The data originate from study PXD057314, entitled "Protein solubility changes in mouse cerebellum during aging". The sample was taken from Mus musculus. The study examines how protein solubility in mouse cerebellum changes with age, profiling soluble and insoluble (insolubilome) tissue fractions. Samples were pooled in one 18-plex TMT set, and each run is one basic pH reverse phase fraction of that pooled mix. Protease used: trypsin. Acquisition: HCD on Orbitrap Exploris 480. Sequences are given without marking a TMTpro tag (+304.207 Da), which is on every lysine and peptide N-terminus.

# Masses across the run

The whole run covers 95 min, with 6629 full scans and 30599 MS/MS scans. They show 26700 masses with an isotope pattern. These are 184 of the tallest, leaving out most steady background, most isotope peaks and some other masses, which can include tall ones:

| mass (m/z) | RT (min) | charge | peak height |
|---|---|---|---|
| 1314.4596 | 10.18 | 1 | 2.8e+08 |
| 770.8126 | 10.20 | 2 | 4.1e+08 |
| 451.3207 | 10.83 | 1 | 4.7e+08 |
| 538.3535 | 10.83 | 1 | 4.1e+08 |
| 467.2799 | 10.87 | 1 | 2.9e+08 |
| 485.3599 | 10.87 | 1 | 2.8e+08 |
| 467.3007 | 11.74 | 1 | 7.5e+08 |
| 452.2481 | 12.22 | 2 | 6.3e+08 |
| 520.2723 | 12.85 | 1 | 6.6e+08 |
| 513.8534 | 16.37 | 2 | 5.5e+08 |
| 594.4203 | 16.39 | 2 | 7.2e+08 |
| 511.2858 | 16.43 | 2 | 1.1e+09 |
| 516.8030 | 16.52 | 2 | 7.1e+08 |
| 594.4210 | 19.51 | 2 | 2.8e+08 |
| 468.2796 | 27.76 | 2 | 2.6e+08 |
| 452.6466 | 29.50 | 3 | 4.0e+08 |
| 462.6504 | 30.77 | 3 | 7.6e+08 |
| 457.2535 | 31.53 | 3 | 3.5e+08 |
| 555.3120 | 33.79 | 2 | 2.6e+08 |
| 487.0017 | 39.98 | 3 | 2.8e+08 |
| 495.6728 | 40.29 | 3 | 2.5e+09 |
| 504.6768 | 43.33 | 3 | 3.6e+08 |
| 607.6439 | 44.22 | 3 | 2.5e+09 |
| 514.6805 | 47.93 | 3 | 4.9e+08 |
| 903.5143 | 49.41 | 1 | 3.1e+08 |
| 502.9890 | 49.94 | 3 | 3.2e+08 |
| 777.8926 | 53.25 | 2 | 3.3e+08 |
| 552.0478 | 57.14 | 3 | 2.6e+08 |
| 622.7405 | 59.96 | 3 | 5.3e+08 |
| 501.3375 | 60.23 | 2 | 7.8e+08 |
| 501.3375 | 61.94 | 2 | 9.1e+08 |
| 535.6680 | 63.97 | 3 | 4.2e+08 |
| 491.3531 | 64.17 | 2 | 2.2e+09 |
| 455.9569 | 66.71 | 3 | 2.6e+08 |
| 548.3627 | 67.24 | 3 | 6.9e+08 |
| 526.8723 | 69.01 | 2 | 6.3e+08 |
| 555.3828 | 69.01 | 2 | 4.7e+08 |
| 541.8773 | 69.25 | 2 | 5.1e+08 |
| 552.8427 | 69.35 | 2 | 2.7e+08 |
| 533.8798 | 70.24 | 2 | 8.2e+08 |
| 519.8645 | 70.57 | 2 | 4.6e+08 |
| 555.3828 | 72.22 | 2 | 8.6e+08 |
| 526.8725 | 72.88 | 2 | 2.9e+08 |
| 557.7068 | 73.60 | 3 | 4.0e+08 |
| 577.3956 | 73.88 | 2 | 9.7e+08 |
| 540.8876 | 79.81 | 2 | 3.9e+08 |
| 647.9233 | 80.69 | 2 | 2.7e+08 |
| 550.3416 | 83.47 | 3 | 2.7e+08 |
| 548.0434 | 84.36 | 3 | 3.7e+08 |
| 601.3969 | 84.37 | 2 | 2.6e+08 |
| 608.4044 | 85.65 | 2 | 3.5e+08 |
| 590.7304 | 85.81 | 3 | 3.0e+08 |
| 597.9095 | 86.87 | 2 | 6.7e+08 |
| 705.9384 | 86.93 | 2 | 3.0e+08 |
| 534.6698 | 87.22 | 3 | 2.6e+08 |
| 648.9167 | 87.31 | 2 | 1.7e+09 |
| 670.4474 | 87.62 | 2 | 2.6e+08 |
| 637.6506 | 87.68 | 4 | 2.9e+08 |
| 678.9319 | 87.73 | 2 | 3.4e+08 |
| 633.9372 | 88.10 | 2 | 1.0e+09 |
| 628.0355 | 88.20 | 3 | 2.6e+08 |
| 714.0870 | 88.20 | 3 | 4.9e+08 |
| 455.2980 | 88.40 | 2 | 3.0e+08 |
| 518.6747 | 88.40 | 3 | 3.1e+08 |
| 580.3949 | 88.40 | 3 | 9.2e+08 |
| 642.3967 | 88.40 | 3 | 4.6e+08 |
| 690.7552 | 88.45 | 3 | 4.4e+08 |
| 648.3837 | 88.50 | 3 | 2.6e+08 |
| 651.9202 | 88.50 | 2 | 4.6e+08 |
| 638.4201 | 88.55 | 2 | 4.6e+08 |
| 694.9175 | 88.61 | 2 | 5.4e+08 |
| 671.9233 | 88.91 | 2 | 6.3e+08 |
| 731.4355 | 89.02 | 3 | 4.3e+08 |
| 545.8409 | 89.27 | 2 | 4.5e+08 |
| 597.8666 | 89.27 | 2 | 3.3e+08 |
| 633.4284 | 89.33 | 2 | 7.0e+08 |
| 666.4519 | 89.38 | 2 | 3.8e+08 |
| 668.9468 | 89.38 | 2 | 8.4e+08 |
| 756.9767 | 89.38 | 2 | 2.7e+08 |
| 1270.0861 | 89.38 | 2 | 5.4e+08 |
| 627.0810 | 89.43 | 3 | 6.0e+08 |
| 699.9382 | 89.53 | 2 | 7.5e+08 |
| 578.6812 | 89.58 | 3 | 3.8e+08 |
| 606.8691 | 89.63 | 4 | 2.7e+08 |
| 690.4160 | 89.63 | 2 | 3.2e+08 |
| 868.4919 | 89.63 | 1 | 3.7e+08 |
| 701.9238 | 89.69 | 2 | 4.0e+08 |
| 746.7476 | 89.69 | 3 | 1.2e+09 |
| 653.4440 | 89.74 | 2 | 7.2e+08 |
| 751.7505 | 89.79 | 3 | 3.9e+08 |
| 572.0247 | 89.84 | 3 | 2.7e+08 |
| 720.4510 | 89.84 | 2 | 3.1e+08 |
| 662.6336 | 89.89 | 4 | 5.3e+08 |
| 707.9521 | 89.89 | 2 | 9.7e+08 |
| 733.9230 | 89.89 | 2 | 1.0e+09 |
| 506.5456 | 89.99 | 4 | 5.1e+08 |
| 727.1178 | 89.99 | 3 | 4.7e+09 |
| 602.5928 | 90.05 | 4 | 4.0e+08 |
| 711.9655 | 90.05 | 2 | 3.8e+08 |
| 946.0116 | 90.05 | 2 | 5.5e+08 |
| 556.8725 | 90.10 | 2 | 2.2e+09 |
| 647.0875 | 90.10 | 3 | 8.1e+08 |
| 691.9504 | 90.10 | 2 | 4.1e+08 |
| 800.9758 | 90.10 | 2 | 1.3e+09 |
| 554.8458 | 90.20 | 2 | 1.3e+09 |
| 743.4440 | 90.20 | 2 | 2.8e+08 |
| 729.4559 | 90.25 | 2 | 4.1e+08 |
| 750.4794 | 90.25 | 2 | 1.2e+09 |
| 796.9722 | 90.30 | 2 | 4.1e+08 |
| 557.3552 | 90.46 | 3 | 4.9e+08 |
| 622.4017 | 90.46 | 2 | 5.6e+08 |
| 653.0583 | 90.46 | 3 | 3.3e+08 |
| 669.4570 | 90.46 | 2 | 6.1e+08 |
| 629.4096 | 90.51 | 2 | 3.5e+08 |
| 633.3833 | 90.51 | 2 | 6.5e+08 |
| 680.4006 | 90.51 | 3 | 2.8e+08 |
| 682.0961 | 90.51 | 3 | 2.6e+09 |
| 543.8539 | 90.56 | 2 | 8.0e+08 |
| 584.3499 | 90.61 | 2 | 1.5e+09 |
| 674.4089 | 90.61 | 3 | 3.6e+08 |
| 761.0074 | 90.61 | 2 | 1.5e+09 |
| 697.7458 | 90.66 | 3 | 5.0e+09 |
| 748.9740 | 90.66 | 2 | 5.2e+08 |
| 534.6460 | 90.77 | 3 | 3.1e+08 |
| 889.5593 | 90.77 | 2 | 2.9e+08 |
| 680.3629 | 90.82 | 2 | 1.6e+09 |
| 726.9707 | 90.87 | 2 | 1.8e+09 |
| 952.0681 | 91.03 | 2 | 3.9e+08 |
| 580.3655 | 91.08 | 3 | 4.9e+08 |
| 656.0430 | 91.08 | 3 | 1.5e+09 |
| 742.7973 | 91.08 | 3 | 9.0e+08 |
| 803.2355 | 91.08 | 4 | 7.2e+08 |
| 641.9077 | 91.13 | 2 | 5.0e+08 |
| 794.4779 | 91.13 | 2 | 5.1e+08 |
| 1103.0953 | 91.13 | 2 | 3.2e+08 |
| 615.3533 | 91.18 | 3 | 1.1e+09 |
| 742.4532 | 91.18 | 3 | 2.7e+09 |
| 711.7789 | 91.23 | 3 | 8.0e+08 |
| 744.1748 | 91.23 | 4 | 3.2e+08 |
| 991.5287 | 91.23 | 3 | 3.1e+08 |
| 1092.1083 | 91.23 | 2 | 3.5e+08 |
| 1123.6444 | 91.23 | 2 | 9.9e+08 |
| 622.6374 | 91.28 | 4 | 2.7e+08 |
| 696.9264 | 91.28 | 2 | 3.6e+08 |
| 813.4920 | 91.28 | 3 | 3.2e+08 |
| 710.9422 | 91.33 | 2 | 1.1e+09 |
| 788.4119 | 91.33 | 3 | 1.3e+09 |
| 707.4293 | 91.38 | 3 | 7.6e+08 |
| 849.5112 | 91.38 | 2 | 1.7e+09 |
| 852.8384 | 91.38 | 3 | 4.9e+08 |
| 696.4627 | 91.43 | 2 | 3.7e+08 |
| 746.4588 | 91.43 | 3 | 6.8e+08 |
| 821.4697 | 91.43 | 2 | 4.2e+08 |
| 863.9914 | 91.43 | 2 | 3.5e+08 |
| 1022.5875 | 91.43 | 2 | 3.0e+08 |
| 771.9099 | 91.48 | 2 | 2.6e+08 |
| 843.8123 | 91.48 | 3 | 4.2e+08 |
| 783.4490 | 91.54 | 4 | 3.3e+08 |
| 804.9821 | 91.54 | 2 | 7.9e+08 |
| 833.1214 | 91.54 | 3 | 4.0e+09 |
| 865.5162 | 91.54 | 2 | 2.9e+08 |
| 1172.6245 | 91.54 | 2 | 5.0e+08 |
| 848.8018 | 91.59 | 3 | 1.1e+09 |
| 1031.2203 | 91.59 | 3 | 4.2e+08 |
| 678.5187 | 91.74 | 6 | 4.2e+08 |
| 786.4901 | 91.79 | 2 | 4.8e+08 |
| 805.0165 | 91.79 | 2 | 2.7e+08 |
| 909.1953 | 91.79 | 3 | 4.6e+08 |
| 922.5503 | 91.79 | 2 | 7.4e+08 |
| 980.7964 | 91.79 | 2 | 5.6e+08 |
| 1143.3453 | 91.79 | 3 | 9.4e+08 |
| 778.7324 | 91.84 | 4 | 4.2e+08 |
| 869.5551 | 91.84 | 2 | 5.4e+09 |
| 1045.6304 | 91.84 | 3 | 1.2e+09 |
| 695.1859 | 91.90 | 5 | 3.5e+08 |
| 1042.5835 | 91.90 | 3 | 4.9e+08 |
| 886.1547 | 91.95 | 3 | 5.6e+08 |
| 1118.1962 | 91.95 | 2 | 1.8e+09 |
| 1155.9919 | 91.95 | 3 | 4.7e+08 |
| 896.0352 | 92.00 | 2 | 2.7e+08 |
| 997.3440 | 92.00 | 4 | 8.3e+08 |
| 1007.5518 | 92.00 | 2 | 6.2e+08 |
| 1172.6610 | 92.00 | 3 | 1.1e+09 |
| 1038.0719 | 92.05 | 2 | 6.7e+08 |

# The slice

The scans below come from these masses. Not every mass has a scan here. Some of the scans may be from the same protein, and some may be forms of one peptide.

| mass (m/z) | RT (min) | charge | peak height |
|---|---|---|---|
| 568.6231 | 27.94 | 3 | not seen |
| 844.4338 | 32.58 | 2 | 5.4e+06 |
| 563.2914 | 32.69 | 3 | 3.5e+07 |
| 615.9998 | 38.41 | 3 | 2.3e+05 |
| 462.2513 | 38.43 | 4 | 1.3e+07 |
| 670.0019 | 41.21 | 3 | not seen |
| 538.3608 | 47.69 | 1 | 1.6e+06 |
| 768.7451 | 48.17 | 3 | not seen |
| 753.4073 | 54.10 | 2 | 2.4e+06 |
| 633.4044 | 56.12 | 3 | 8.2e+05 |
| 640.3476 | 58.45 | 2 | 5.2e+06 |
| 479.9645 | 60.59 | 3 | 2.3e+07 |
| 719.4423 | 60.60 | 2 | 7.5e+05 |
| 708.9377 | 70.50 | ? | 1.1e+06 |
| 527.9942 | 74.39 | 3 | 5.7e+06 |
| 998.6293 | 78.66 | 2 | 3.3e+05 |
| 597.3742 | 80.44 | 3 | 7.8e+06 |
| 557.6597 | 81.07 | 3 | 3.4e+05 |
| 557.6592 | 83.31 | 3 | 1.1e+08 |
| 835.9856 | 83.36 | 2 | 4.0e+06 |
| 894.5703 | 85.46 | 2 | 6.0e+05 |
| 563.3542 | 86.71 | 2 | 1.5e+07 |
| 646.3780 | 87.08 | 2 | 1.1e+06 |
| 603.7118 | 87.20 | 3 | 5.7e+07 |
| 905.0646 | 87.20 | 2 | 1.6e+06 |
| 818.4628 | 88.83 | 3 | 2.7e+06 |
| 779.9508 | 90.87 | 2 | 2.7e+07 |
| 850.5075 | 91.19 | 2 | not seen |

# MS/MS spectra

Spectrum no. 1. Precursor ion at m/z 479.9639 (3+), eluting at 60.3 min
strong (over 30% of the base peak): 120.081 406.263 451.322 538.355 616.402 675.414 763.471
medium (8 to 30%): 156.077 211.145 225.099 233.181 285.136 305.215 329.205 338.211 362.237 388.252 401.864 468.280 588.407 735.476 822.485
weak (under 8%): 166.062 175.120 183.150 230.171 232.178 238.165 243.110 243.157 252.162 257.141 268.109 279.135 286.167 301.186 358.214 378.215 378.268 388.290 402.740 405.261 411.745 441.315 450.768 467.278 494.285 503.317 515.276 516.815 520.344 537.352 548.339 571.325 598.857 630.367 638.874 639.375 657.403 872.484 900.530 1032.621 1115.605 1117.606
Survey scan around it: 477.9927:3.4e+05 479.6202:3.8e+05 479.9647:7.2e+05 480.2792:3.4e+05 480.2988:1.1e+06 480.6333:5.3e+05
Candidate: TPLFHSK - firm, 99%
Source protein: Semaphorin-7A (Sema7a, Q9QUR8)
Ion assignments: 451.32 [y1], 538.36 [y2], 675.41 [y3], 338.21 [y3(2+)], 822.49 [y4], 411.75 [y4(2+)], 1032.62 [y6], 516.82 [y6(2+)], 406.26 [b1], 503.32 [b2], 616.40 [b3], 763.47 [b4], 900.53 [b5], 450.77 [b5(2+)], 494.29 [b6(2+)], 520.34 [y2-H2O], 657.40 [y3-H2O], 329.21 [y3-H2O(2+)], 402.74 [y4-H2O(2+)], 378.27 [a1], 588.41 [a3], 735.48 [a4], 183.15 [int. PL-CO], 211.15 [int. PL], 225.10 [int. HS], 257.14 [int. FH-CO], 285.14 [int. FH], 358.21 [int. PLF], 120.08 [Imm-F], 305.22 [whole tag]

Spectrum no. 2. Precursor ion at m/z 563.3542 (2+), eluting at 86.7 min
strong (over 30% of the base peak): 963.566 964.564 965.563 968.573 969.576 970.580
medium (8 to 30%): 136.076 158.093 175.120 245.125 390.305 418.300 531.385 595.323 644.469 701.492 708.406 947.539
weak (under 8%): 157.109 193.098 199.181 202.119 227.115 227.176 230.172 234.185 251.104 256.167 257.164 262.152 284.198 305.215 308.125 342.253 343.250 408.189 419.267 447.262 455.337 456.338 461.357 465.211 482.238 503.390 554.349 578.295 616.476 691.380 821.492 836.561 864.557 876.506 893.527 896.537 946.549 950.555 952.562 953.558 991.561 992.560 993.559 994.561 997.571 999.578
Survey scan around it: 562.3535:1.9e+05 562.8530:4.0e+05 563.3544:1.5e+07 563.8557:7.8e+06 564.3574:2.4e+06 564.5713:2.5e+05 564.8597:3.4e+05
Candidate: ILIGYSR - firm, 99%
Source protein: Lethal(2) giant larvae protein homolog 1 (Llgl1, Q80Y17) (or a close relative)
Ion assignments: 175.12 [y1], 262.15 [y2], 482.24 [y4], 595.32 [y5], 708.41 [y6], 418.30 [b1], 531.39 [b2], 644.47 [b3], 701.49 [b4], 864.56 [b5], 157.11 [y1-H2O], 158.09 [y1-NH3], 245.13 [y2-NH3], 408.19 [y3-NH3], 465.21 [y4-NH3], 578.30 [y5-NH3], 691.38 [y6-NH3], 390.31 [a1], 503.39 [a2], 616.48 [a3], 836.56 [a5], 554.35 [prec-H2O(2+)], 284.20 [int. LIG], 308.13 [int. GYS], 447.26 [int. LIGY], 136.08 [Imm-Y], 305.22 [whole tag]

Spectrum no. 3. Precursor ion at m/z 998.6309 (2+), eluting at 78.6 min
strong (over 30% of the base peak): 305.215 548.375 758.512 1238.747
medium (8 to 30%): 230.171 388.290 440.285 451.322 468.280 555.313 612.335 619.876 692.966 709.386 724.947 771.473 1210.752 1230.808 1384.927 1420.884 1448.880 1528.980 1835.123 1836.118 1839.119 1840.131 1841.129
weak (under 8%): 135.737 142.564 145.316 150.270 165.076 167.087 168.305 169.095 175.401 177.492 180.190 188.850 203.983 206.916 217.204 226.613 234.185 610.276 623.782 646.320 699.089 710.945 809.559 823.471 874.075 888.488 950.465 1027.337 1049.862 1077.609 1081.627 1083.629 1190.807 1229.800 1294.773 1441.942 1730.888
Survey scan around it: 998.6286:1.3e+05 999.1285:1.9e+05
Candidate: YSGPPKPLPK - firm, 99%
Source protein: NPC intracellular cholesterol transporter 1 (Npc1, O35604)
Ion assignments: 451.32 [y1], 548.38 [y2], 758.51 [y4], 1190.81 [y5], 1384.93 [y7], 692.97 [y7(2+)], 1441.94 [y8], 1528.98 [y9], 468.28 [b1], 555.31 [b2], 612.34 [b3], 709.39 [b4], 1238.75 [b6], 619.88 [b6(2+)], 1448.88 [b8], 724.95 [b8(2+)], 440.29 [a1], 1210.75 [a6], 1420.88 [a8], 305.22 [whole tag]

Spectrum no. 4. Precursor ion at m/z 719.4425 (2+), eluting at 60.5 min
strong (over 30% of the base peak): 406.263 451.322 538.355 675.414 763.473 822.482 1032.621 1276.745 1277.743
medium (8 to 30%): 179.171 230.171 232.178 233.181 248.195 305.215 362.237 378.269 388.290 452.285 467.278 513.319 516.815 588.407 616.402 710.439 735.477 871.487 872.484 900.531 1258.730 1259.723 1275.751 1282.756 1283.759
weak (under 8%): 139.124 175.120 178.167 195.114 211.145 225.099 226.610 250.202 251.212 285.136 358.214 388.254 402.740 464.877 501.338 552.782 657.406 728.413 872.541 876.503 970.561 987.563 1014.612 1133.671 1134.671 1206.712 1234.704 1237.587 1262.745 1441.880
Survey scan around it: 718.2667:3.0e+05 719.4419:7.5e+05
The same neutral mass as scan 1, in a different charge state and at about the same time. The peaks in common include scan 1's b4, b5, y1, y2, y3, y4, y6 and y6(2+).
Candidate: TPLFHSK - good, 95%
Source protein: Semaphorin-7A (Sema7a, Q9QUR8)
Ion assignments: 451.32 [y1], 538.36 [y2], 675.41 [y3], 822.48 [y4], 1032.62 [y6], 516.82 [y6(2+)], 406.26 [b1], 616.40 [b3], 763.47 [b4], 900.53 [b5], 987.56 [b6], 657.41 [y3-H2O], 402.74 [y4-H2O(2+)], 1014.61 [y6-H2O], 378.27 [a1], 588.41 [a3], 735.48 [a4], 872.54 [a5], 710.44 [prec-H2O(2+)], 211.15 [int. PL], 225.10 [int. HS], 285.14 [int. FH], 358.21 [int. PLF], 305.22 [whole tag]

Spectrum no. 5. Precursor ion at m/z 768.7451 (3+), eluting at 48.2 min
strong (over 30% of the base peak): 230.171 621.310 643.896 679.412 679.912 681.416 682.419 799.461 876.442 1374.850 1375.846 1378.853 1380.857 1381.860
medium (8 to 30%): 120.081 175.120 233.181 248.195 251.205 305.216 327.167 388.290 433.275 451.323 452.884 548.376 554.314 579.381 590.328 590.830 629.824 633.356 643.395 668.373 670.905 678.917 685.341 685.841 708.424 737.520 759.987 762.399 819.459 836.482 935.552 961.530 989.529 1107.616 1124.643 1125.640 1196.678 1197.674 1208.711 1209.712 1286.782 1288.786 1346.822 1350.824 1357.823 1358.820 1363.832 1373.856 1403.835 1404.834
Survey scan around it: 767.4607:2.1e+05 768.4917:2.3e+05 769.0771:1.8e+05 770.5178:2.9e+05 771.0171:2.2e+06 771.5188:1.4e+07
Candidate: QAEENLHDQVQEQK - firm, 99%
Source protein: Early endosome antigen 1 (Eea1, Q8BL66)
Ion assignments: 451.32 [y1], 579.38 [y2], 708.42 [y3], 836.48 [y4], 935.55 [y5], 433.28 [b1], 633.36 [b3], 762.40 [b4], 876.44 [b5], 989.53 [b6], 621.31 [b8(2+)], 685.34 [b9(2+)], 819.46 [y4-NH3], 961.53 [a6], 305.22 [whole tag], 685.84 [b9(2+) isotope]

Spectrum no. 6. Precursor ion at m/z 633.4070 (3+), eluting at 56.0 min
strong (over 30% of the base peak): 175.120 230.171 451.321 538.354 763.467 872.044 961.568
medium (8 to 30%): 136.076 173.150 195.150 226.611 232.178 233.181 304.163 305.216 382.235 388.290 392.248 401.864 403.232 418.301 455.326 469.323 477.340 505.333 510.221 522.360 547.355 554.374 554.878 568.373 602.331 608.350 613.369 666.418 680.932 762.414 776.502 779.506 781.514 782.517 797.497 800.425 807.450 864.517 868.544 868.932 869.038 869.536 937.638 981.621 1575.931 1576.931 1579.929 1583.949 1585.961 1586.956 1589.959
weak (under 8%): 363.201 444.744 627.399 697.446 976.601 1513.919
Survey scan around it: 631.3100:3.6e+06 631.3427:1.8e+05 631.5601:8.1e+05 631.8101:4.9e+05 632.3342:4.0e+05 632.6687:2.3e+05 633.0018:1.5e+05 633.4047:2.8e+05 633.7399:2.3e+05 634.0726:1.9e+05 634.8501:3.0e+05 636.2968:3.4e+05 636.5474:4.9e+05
Candidate: SLKPTPQSK - firm, 99%
Source protein: Espin (Espn, Q9ET47)
Ion assignments: 451.32 [y1], 538.35 [y2], 666.42 [y3], 763.47 [y4], 382.24 [y4(2+)], 864.52 [y5], 961.57 [y6], 697.45 [y7(2+)], 392.25 [b1], 505.33 [b2], 937.64 [b3], 469.32 [b3(2+)], 568.37 [b5(2+)], 680.93 [b7(2+)], 477.34 [a2], 627.40 [prec-H2O(3+)], 305.22 [whole tag]

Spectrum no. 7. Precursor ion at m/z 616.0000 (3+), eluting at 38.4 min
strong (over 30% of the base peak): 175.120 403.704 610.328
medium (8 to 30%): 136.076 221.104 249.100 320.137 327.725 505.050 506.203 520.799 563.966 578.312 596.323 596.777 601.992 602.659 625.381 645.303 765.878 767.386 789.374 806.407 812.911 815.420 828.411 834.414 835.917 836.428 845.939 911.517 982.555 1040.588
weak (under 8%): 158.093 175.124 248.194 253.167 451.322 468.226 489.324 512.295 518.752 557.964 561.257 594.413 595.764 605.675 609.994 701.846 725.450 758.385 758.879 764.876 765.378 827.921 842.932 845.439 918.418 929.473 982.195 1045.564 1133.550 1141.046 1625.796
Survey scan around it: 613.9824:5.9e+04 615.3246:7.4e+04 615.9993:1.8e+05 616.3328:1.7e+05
Candidate: DRDDEEGAPLLRR - firm, 99%
Source protein: H(+)/Cl(-) exchange transporter 7 (Clcn7, O70496)
Ion assignments: 175.12 [y1], 327.73 [y5(2+)], 1040.59 [y9], 520.80 [y9(2+)], 578.31 [y10(2+)], 806.41 [b4], 403.70 [b4(2+)], 468.23 [b5(2+)], 561.26 [b7(2+)], 596.78 [b8(2+)], 645.30 [b9(2+)], 701.85 [b10(2+)], 758.39 [b11(2+)], 158.09 [y1-NH3], 789.37 [b4-NH3], 918.42 [b5-NH3], 827.92 [b12-NH3(2+)], 609.99 [prec-H2O(3+)], 610.33 [prec-NH3(3+)]

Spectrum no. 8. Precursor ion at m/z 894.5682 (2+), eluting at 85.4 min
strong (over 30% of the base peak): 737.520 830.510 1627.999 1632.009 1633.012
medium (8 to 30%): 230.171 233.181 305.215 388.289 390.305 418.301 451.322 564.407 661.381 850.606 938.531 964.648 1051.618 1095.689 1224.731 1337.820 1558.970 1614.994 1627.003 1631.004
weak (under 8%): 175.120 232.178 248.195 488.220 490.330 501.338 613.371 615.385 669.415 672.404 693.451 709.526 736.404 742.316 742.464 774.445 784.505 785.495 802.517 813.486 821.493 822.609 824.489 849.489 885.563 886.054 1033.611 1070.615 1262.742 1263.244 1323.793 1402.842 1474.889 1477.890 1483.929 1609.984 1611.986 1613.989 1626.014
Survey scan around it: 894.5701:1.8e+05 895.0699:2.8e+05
Candidate: KLNMELK - tentative, 50%; alternatively KINMELK - tentative, 50%
Source protein: Polyamine-modulated factor 1-binding protein 1 (Pmfbp1, Q9WVQ0) (or a close relative)
Ion assignments, assuming the first: 451.32 [y1], 564.41 [y2], 693.45 [y3], 824.49 [y4], 938.53 [y5], 1051.62 [y6], 737.52 [b1], 850.61 [b2], 964.65 [b3], 1095.69 [b4], 1224.73 [b5], 1337.82 [b6], 669.42 [b6(2+)], 1033.61 [y6-H2O], 709.53 [a1], 822.61 [a2], 885.56 [prec-H2O(2+)], 886.05 [prec-NH3(2+)], 488.22 [int. LNME], 305.22 [whole tag]

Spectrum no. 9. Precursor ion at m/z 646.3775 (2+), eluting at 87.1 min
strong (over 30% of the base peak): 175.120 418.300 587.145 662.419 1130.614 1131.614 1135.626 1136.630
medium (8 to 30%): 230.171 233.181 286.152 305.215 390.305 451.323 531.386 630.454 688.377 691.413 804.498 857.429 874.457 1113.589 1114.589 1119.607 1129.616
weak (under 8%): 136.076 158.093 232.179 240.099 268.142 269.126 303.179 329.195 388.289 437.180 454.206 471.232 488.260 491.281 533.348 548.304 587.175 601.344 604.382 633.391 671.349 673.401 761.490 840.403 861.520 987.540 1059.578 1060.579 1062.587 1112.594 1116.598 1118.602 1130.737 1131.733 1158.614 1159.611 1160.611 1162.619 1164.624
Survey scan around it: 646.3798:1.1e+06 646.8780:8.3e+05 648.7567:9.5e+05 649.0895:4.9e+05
Candidate: LWSLGQQR - firm, 99%
Source protein: WD repeat-containing protein 48 (Wdr48, Q8BH57)
Ion assignments: 175.12 [y1], 303.18 [y2], 488.26 [y4], 601.34 [y5], 688.38 [y6], 874.46 [y7], 418.30 [b1], 604.38 [b2], 691.41 [b3], 804.50 [b4], 861.52 [b5], 158.09 [y1-NH3], 286.15 [y2-NH3], 471.23 [y4-NH3], 671.35 [y6-NH3], 857.43 [y7-NH3], 673.40 [b3-H2O], 390.31 [a1], 305.22 [whole tag]

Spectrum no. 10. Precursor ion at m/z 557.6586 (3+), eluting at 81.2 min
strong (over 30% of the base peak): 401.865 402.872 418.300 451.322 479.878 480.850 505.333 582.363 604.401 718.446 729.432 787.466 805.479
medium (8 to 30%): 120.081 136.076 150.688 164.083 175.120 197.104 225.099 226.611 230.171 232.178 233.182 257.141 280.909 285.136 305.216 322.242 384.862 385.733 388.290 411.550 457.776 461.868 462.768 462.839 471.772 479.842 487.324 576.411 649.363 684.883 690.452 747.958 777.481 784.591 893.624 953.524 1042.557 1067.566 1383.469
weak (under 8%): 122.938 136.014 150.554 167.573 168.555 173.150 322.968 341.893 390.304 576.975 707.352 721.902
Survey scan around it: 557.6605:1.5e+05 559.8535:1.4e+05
Candidate: LSVNSHFMK - firm, 99%
Source protein: Acyl carrier protein, mitochondrial (Ndufab1, Q9CR21)
Ion assignments: 451.32 [y1], 582.36 [y2], 729.43 [y3], 953.52 [y5], 1067.57 [y6], 418.30 [b1], 505.33 [b2], 604.40 [b3], 718.45 [b4], 805.48 [b5], 471.77 [b6(2+)], 487.32 [b2-H2O], 787.47 [b5-H2O], 462.77 [b6-H2O(2+)], 390.30 [a1], 576.41 [a3], 690.45 [a4], 777.48 [a5], 197.10 [int. SH-CO], 225.10 [int. SH], 257.14 [int. HF-CO], 285.14 [int. HF], 120.08 [Imm-F], 305.22 [whole tag]

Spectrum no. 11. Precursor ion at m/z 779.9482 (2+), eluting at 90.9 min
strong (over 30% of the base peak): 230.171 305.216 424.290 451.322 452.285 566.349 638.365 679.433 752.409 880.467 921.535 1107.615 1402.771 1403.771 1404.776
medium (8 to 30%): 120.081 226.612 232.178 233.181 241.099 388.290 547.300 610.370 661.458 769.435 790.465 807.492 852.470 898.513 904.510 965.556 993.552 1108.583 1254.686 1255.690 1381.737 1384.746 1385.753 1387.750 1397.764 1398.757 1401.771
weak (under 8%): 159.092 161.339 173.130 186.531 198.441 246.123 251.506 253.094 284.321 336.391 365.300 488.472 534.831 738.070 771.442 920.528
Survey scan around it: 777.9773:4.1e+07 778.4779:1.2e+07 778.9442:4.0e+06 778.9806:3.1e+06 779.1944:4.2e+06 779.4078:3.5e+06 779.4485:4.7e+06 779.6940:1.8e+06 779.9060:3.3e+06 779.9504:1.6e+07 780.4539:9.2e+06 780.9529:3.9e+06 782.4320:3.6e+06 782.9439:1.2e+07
Candidate: FWNQLDK - firm, 99%
Source protein: Microtubule-associated protein 6 (Map6, Q7TSJ2)
Ion assignments: 451.32 [y1], 566.35 [y2], 679.43 [y3], 807.49 [y4], 921.54 [y5], 1107.62 [y6], 452.29 [b1], 638.37 [b2], 752.41 [b3], 880.47 [b4], 993.55 [b5], 1108.58 [b6], 790.47 [y4-NH3], 904.51 [y5-NH3], 424.29 [a1], 610.37 [a2], 852.47 [a4], 965.56 [a5], 771.44 [prec-NH3(2+)], 120.08 [Imm-F], 159.09 [Imm-W], 305.22 [whole tag]

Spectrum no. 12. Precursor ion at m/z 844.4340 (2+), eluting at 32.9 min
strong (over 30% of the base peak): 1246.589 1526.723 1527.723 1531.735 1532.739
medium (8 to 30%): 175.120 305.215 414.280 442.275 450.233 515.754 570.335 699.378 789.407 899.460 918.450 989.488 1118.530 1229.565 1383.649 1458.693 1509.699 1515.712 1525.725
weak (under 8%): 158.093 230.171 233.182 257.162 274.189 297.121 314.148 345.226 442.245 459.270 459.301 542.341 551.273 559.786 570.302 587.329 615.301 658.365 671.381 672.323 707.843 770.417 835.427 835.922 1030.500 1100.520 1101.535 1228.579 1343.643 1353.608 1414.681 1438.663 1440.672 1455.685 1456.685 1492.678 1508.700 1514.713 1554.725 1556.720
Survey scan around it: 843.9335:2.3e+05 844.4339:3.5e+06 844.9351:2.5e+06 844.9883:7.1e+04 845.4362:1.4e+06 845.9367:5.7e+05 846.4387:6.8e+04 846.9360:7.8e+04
Candidate: HQEAEMAQNAVR - firm, 99%
Source protein: Catenin beta-1 (Ctnnb1, Q02248)
Ion assignments: 175.12 [y1], 274.19 [y2], 345.23 [y3], 459.27 [y4], 587.33 [y5], 658.37 [y6], 789.41 [y7], 918.45 [y8], 989.49 [y9], 1118.53 [y10], 1246.59 [y11], 442.28 [b1], 570.34 [b2], 699.38 [b3], 770.42 [b4], 899.46 [b5], 1030.50 [b6], 515.75 [b6(2+)], 1101.54 [b7], 551.27 [b7(2+)], 615.30 [b8(2+)], 1343.64 [b9], 672.32 [b9(2+)], 1414.68 [b10], 707.84 [b10(2+)], 158.09 [y1-NH3], 257.16 [y2-NH3], 442.25 [y4-NH3], 570.30 [y5-NH3], 1100.52 [y10-H2O], 1228.58 [y11-H2O], 1229.57 [y11-NH3], 414.28 [a1], 542.34 [a2], 671.38 [a3], 835.43 [prec-H2O(2+)], 835.92 [prec-NH3(2+)], 314.15 [int. AQN], 305.22 [whole tag]

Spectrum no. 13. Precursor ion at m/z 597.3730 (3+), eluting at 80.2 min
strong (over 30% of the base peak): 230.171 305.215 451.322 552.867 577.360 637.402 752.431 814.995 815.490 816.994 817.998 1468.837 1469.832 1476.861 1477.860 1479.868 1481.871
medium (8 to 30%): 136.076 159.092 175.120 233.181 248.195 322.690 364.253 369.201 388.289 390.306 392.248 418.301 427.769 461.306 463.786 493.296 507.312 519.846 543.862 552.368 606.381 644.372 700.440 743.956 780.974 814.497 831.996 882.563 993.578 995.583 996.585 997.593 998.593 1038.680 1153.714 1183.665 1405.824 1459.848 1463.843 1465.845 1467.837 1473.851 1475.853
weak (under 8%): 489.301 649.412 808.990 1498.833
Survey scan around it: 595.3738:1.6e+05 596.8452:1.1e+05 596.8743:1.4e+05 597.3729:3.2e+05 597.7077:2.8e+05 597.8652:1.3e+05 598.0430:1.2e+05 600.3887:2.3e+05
Candidate: STLKDWK - firm, 99%
Source protein: Glucocorticoid modulatory element-binding protein 1 (Gmeb1, Q9JL60) (or a close relative)
Ion assignments: 451.32 [y1], 637.40 [y2], 752.43 [y3], 649.41 [y5(2+)], 392.25 [b1], 493.30 [b2], 606.38 [b3], 1038.68 [b4], 519.85 [b4(2+)], 1153.71 [b5], 577.36 [b5(2+)], 364.25 [a1], 159.09 [Imm-W], 305.22 [whole tag]

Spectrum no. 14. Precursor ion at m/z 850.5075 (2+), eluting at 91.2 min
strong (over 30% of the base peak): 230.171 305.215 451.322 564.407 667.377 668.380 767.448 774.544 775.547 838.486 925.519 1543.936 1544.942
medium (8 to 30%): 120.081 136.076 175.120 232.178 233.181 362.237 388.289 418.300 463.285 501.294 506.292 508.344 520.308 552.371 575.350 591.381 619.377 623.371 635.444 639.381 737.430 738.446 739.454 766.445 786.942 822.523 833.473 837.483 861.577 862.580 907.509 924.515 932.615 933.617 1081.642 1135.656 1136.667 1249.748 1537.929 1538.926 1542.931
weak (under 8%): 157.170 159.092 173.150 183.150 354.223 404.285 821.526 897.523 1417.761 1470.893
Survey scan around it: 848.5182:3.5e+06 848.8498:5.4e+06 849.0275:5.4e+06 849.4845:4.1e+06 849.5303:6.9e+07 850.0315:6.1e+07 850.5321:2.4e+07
Candidate: SNIPYWAIK - firm, 99%
Source protein: Cathepsin F (Ctsf, Q9R013)
Ion assignments: 451.32 [y1], 564.41 [y2], 635.44 [y3], 821.53 [y4], 1081.64 [y6], 506.29 [b2], 619.38 [b3], 591.38 [a3], 136.08 [Imm-Y], 159.09 [Imm-W], 305.22 [whole tag]
Likely co-fragmented peptide: GTGFVASPLLK (2+), giving 463.29 [b2], 520.31 [b3], 667.38 [b4], 766.45 [b5], 774.54 [y4], 837.48 [b6], 861.58 [y5], 924.52 [b7], 932.62 [y6]

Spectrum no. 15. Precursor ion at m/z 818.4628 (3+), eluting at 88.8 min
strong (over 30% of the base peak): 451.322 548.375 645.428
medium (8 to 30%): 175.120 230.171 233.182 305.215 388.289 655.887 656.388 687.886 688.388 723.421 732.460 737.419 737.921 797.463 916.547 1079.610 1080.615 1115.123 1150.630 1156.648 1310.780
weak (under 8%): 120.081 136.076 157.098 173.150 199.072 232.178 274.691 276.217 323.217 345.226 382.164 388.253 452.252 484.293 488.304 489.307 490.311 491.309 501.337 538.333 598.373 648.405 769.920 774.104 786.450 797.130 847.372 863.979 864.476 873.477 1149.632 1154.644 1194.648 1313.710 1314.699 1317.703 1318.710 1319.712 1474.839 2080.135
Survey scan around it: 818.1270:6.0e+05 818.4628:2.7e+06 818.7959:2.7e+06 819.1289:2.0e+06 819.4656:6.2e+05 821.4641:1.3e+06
Candidate: M[Oxidation]LFKDDYPSSPPK - firm, 99%
Source protein: SUMO-conjugating enzyme UBC9 (Ube2i, P63280)
Ion assignments: 451.32 [y1], 548.38 [y2], 274.69 [y2(2+)], 645.43 [y3], 323.22 [y3(2+)], 732.46 [y4], 916.55 [y6], 1079.61 [y7], 1194.65 [y8], 452.25 [b1], 687.89 [b6(2+)], 501.34 [b2-CH4SO], 648.41 [b3-CH4SO], 797.13 [prec-CH4SO(3+)], 120.08 [Imm-F], 136.08 [Imm-Y], 305.22 [whole tag], 688.39 [b6(2+) isotope], 797.46 [prec-CH4SO(3+) isotope], 1080.62 [y7 isotope]

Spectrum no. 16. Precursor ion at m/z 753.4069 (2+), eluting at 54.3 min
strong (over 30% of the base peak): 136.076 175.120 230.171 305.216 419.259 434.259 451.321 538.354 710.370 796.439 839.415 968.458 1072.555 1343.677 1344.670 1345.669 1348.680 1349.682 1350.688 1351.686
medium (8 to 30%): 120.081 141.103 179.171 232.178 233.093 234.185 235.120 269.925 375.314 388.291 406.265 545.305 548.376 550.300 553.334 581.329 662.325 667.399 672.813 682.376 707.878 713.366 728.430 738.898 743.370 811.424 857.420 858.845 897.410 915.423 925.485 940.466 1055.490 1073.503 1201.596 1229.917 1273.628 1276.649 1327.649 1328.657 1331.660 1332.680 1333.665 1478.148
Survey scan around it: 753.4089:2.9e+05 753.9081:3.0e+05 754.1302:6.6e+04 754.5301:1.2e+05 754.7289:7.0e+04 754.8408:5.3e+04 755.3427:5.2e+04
Candidate: EFEEESK - firm, 99%
Source protein: Metastasis-associated protein MTA2 (Mta2, Q9R190)
Ion assignments: 451.32 [y1], 538.35 [y2], 667.40 [y3], 796.44 [y4], 925.49 [y5], 1072.56 [y6], 434.26 [b1], 581.33 [b2], 710.37 [b3], 839.42 [b4], 968.46 [b5], 1055.49 [b6], 406.27 [a1], 553.33 [a2], 682.38 [a3], 811.42 [a4], 940.47 [a5], 120.08 [Imm-F], 305.22 [whole tag]

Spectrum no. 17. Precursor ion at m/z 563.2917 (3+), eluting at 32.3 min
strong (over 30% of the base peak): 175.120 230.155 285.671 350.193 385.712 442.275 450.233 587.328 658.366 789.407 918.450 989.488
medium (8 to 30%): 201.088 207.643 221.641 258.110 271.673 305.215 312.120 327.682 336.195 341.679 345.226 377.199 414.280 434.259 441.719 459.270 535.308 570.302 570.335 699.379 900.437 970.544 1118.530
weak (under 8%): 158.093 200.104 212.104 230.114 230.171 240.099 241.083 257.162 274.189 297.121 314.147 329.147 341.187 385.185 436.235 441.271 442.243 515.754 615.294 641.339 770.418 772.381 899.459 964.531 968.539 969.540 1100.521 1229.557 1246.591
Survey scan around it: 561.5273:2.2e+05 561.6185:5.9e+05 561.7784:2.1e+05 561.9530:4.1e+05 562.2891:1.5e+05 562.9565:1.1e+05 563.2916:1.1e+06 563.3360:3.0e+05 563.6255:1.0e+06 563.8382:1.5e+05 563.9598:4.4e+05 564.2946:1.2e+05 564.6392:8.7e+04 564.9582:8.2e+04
The same neutral mass as scan 12, at another charge. Recurring here: that scan's y4, y5, y6, y7, y8, y9, y10 and y11.
Candidate: HQEAEMAQNAVR - firm, 99%
Source protein: Catenin beta-1 (Ctnnb1, Q02248)
Ion assignments: 175.12 [y1], 274.19 [y2], 345.23 [y3], 459.27 [y4], 587.33 [y5], 658.37 [y6], 789.41 [y7], 918.45 [y8], 989.49 [y9], 1118.53 [y10], 1246.59 [y11], 442.28 [b1], 221.64 [b1(2+)], 570.34 [b2], 285.67 [b2(2+)], 699.38 [b3], 350.19 [b3(2+)], 770.42 [b4], 385.71 [b4(2+)], 899.46 [b5], 450.23 [b5(2+)], 515.75 [b6(2+)], 158.09 [y1-NH3], 257.16 [y2-NH3], 442.24 [y4-NH3], 570.30 [y5-NH3], 641.34 [y6-NH3], 772.38 [y7-NH3], 900.44 [y8-H2O], 1100.52 [y10-H2O], 1229.56 [y11-NH3], 341.19 [b3-H2O(2+)], 341.68 [b3-NH3(2+)], 377.20 [b4-NH3(2+)], 441.72 [b5-NH3(2+)], 414.28 [a1], 200.10 [int. AQ], 201.09 [int. EA], 230.11 [int. QE-CO], 240.10 [int. QE-H2O], 258.11 [int. QE], 314.15 [int. AQN], 329.15 [int. QEA], 385.19 [int. AQNA], 305.22 [whole tag]

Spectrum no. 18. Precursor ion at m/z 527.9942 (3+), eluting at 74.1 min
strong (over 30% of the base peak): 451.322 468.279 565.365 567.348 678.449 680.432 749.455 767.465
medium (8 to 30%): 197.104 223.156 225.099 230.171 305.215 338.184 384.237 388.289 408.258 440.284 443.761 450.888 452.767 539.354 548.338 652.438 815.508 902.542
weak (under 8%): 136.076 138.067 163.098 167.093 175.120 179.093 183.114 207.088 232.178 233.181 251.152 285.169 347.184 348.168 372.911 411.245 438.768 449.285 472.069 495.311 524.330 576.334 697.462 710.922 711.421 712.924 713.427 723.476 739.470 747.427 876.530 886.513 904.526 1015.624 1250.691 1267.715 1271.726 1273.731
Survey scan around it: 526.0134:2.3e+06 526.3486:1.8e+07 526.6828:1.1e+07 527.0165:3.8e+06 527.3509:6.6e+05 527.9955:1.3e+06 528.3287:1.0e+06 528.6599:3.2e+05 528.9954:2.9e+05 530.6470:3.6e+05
Candidate: YVISHLNK - firm, 99%
Source protein: Rho GTPase-activating protein 35 (Arhgap35, Q91YM2)
Ion assignments: 451.32 [y1], 565.37 [y2], 678.45 [y3], 815.51 [y4], 408.26 [y4(2+)], 902.54 [y5], 1015.62 [y6], 468.28 [b1], 567.35 [b2], 680.43 [b3], 767.47 [b4], 904.53 [b5], 452.77 [b5(2+)], 548.34 [y2-NH3], 749.46 [b4-H2O], 886.51 [b5-H2O], 443.76 [b5-H2O(2+)], 440.28 [a1], 539.35 [a2], 652.44 [a3], 739.47 [a4], 876.53 [a5], 197.10 [int. SH-CO], 207.09 [int. SH-H2O], 223.16 [int. HL-CO], 225.10 [int. SH], 251.15 [int. HL], 338.18 [int. ISH], 136.08 [Imm-Y], 305.22 [whole tag]

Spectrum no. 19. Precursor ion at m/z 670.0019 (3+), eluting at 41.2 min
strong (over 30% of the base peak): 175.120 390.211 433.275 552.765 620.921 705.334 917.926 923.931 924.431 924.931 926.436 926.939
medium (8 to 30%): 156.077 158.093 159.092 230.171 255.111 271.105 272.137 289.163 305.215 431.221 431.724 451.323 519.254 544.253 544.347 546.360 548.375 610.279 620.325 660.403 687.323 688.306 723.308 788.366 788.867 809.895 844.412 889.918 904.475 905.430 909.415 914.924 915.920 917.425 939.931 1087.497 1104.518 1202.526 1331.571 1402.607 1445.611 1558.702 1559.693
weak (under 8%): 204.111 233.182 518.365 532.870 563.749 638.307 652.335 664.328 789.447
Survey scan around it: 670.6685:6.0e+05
Candidate: QINEDNERWETNR - firm, 99%
Source protein: Pre-mRNA-splicing factor ATP-dependent RNA helicase PRP16 (Dhx38, Q80X98)
Ion assignments: 175.12 [y1], 289.16 [y2], 390.21 [y3], 519.25 [y4], 705.33 [y5], 431.22 [y6(2+)], 1104.52 [y8], 552.77 [y8(2+)], 610.28 [y9(2+)], 788.37 [y12(2+)], 433.28 [b1], 546.36 [b2], 660.40 [b3], 789.45 [b4], 904.48 [b5], 652.34 [b8(2+)], 809.90 [b10(2+)], 158.09 [y1-NH3], 272.14 [y2-NH3], 687.32 [y5-H2O], 688.31 [y5-NH3], 844.41 [y6-NH3], 1087.50 [y8-NH3], 544.25 [y8-NH3(2+)], 1202.53 [y9-NH3], 1331.57 [y10-NH3], 1445.61 [y11-NH3], 723.31 [y11-NH3(2+)], 1558.70 [y12-NH3], 518.37 [a2], 664.33 [prec-NH3(3+)], 159.09 [Imm-W], 305.22 [whole tag], 788.87 [y12(2+) isotope], 1559.69 [y12-NH3 isotope]

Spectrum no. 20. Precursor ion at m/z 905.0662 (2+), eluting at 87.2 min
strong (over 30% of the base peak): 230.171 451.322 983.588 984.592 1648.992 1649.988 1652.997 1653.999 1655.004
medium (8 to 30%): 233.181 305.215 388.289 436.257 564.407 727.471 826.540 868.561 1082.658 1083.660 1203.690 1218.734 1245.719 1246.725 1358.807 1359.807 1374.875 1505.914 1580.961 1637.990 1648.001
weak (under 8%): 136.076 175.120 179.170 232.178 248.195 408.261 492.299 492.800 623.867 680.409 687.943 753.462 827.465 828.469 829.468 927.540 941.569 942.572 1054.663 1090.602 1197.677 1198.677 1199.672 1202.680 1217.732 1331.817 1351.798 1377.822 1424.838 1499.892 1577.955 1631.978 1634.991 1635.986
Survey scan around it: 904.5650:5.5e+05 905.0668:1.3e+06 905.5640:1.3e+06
Candidate: MKDVYLK - firm, 99%
Source protein: Formin-binding protein 1 (Fnbp1, Q80TY0)
Ion assignments: 451.32 [y1], 564.41 [y2], 727.47 [y3], 826.54 [y4], 941.57 [y5], 436.26 [b1], 868.56 [b2], 983.59 [b3], 1082.66 [b4], 1245.72 [b5], 1358.81 [b6], 408.26 [a1], 1054.66 [a4], 1217.73 [a5], 136.08 [Imm-Y], 305.22 [whole tag], 942.57 [y5 isotope], 984.59 [b3 isotope], 1083.66 [b4 isotope], 1218.73 [a5 isotope]

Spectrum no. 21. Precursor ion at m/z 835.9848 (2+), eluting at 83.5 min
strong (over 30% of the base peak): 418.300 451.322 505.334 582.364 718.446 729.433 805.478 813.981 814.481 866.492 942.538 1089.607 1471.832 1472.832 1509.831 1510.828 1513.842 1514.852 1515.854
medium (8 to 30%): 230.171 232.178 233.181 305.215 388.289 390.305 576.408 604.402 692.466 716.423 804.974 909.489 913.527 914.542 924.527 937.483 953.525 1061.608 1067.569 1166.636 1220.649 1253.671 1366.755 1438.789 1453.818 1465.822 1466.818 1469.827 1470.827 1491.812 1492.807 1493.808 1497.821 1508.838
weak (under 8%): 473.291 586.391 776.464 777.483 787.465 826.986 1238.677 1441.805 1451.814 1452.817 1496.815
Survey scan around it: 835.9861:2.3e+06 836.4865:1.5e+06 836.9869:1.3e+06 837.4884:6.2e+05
Same neutral mass as scan 10, at another charge, but 2 min later. Shared peaks include scan 10's b3, b4, b5, y1, y2, y3, y5 and y6.
Candidate: LSVNSHFMK - firm, 99%
Source protein: Acyl carrier protein, mitochondrial (Ndufab1, Q9CR21)
Ion assignments: 451.32 [y1], 582.36 [y2], 729.43 [y3], 866.49 [y4], 953.53 [y5], 1067.57 [y6], 1166.64 [y7], 1253.67 [y8], 418.30 [b1], 505.33 [b2], 604.40 [b3], 718.45 [b4], 805.48 [b5], 942.54 [b6], 1089.61 [b7], 1220.65 [b8], 586.39 [b3-H2O], 787.47 [b5-H2O], 924.53 [b6-H2O], 390.31 [a1], 576.41 [a3], 777.48 [a5], 914.54 [a6], 1061.61 [a7], 826.99 [prec-H2O(2+)], 305.22 [whole tag]

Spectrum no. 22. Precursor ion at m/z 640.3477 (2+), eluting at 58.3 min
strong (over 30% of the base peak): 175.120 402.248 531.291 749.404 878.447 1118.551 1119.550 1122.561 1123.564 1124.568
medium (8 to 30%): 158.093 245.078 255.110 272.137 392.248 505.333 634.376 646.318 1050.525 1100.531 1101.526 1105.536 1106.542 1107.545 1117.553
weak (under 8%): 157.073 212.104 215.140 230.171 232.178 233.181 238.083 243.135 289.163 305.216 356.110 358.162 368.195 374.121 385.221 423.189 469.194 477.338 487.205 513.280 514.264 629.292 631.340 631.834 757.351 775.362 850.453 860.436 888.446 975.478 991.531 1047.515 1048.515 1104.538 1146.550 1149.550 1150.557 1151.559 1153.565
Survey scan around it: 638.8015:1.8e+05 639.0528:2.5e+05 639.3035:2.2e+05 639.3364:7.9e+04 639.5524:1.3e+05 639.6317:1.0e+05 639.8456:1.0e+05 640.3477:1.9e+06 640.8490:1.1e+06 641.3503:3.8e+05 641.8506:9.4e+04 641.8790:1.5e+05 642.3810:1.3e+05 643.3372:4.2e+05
Candidate: SIEDELNR - fair, 75%; alternatively SLEDEINR - speculative, 20%
Source protein: NPC intracellular cholesterol transporter 1 (Npc1, O35604) (or a close relative)
Ion assignments, assuming the first: 175.12 [y1], 289.16 [y2], 402.25 [y3], 531.29 [y4], 646.32 [y5], 775.36 [y6], 888.45 [y7], 392.25 [b1], 505.33 [b2], 634.38 [b3], 749.40 [b4], 878.45 [b5], 991.53 [b6], 158.09 [y1-NH3], 272.14 [y2-NH3], 385.22 [y3-NH3], 513.28 [y4-H2O], 514.26 [y4-NH3], 629.29 [y5-NH3], 757.35 [y6-H2O], 860.44 [b5-H2O], 477.34 [a2], 850.45 [a5], 631.34 [prec-H2O(2+)], 631.83 [prec-NH3(2+)], 215.14 [int. IE-CO], 243.14 [int. IE], 245.08 [int. ED], 356.11 [int. EDE-H2O], 358.16 [int. IED], 374.12 [int. EDE], 487.21 [int. IEDE], 305.22 [whole tag]

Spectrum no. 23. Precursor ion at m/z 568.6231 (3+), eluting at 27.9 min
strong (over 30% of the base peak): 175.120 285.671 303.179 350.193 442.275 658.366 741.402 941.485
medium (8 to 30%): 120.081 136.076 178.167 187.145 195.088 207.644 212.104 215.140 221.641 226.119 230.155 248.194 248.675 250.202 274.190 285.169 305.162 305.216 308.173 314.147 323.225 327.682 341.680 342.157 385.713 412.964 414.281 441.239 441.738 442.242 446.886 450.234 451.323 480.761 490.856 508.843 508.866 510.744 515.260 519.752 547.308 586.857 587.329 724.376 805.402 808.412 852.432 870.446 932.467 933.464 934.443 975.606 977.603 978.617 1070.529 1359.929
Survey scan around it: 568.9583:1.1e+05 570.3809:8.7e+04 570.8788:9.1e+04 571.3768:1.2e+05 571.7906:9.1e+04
Against scan 12, the neutral mass is about 15.99 Da heavier. Shared peaks include scan 12's b1, y1, y2, y5 and y6. Shifted by that mass: that scan's y7 to 805.40, y8 to 934.44.
Candidate: HQEAEM[Oxidation]AQNAVR - firm, 99%
Source protein: Catenin beta-1 (Ctnnb1, Q02248)
Ion assignments: 175.12 [y1], 274.19 [y2], 587.33 [y5], 658.37 [y6], 805.40 [y7], 934.44 [y8], 442.28 [b1], 221.64 [b1(2+)], 285.67 [b2(2+)], 350.19 [b3(2+)], 385.71 [b4(2+)], 450.23 [b5(2+)], 442.24 [y4-NH3], 741.40 [y7-CH4SO], 870.45 [y8-CH4SO], 941.49 [y9-CH4SO], 1070.53 [y10-CH4SO], 341.68 [b3-NH3(2+)], 414.28 [a1], 852.43 [prec(2+)], 314.15 [int. AQN], 305.22 [whole tag]

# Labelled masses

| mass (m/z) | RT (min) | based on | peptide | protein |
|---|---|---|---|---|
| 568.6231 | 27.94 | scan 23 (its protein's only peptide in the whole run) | HQEAEM[Oxidation]AQNAVR | Ctnnb1 (rests on one peptide) |
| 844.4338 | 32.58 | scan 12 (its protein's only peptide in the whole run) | HQEAEMAQNAVR | Ctnnb1 (rests on one peptide) |
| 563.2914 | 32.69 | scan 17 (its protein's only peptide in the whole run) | HQEAEMAQNAVR | Ctnnb1 (rests on one peptide) |
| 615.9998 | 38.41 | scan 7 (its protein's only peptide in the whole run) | DRDDEEGAPLLRR | Clcn7 (rests on one peptide) |
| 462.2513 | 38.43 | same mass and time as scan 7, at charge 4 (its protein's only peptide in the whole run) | DRDDEEGAPLLRR | Clcn7 (rests on one peptide) |
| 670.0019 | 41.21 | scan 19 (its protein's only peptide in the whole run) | QINEDNERWETNR | Dhx38 (rests on one peptide) |
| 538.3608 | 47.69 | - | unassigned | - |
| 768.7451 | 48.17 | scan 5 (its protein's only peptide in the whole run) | QAEENLHDQVQEQK | Eea1 (rests on one peptide) |
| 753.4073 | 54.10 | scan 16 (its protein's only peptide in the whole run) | EFEEESK | Mta2 (rests on one peptide) |
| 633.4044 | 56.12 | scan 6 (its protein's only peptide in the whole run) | SLKPTPQSK | Espn (rests on one peptide) |
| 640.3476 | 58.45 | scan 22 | SIEDELNR (I or L uncertain) | Npc1 (or a close relative) |
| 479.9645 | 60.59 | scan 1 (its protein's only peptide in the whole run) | TPLFHSK | Sema7a (rests on one peptide) |
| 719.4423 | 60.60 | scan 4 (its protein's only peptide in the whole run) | TPLFHSK | Sema7a (rests on one peptide) |
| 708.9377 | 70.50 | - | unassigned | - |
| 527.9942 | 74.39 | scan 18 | YVISHLNK | Arhgap35 |
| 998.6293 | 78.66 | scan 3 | YSGPPKPLPK | Npc1 |
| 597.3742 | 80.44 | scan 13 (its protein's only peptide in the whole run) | STLKDWK | Gmeb1 (or a close relative) (rests on one peptide) |
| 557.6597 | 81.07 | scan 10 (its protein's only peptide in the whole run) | LSVNSHFMK | Ndufab1 (rests on one peptide) |
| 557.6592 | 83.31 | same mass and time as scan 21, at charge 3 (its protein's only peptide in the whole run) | LSVNSHFMK | Ndufab1 (rests on one peptide) |
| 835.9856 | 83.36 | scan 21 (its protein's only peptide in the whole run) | LSVNSHFMK | Ndufab1 (rests on one peptide) |
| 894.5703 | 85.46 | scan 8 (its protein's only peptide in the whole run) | KLNMELK (I or L uncertain) | Pmfbp1 (or a close relative) (rests on one peptide) |
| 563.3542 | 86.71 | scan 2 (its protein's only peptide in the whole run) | ILIGYSR | Llgl1 (or a close relative) (rests on one peptide) |
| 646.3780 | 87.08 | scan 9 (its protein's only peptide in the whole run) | LWSLGQQR | Wdr48 (rests on one peptide) |
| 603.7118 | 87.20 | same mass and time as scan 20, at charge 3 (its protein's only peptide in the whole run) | MKDVYLK | Fnbp1 (rests on one peptide) |
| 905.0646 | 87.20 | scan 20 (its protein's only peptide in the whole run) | MKDVYLK | Fnbp1 (rests on one peptide) |
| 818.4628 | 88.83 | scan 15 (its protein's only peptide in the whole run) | M[Oxidation]LFKDDYPSSPPK | Ube2i (rests on one peptide) |
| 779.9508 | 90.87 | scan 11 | FWNQLDK | Map6 |
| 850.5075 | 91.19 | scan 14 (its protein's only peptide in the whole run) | SNIPYWAIK | Ctsf (rests on one peptide) |

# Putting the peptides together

- Scans 3 and 22: 2 peptides of NPC intracellular cholesterol transporter 1 (Npc1, O35604). These scans cover residues 44-53 and 608-615 of its 1277 residues. 1 of the peptides could also come from a close relative.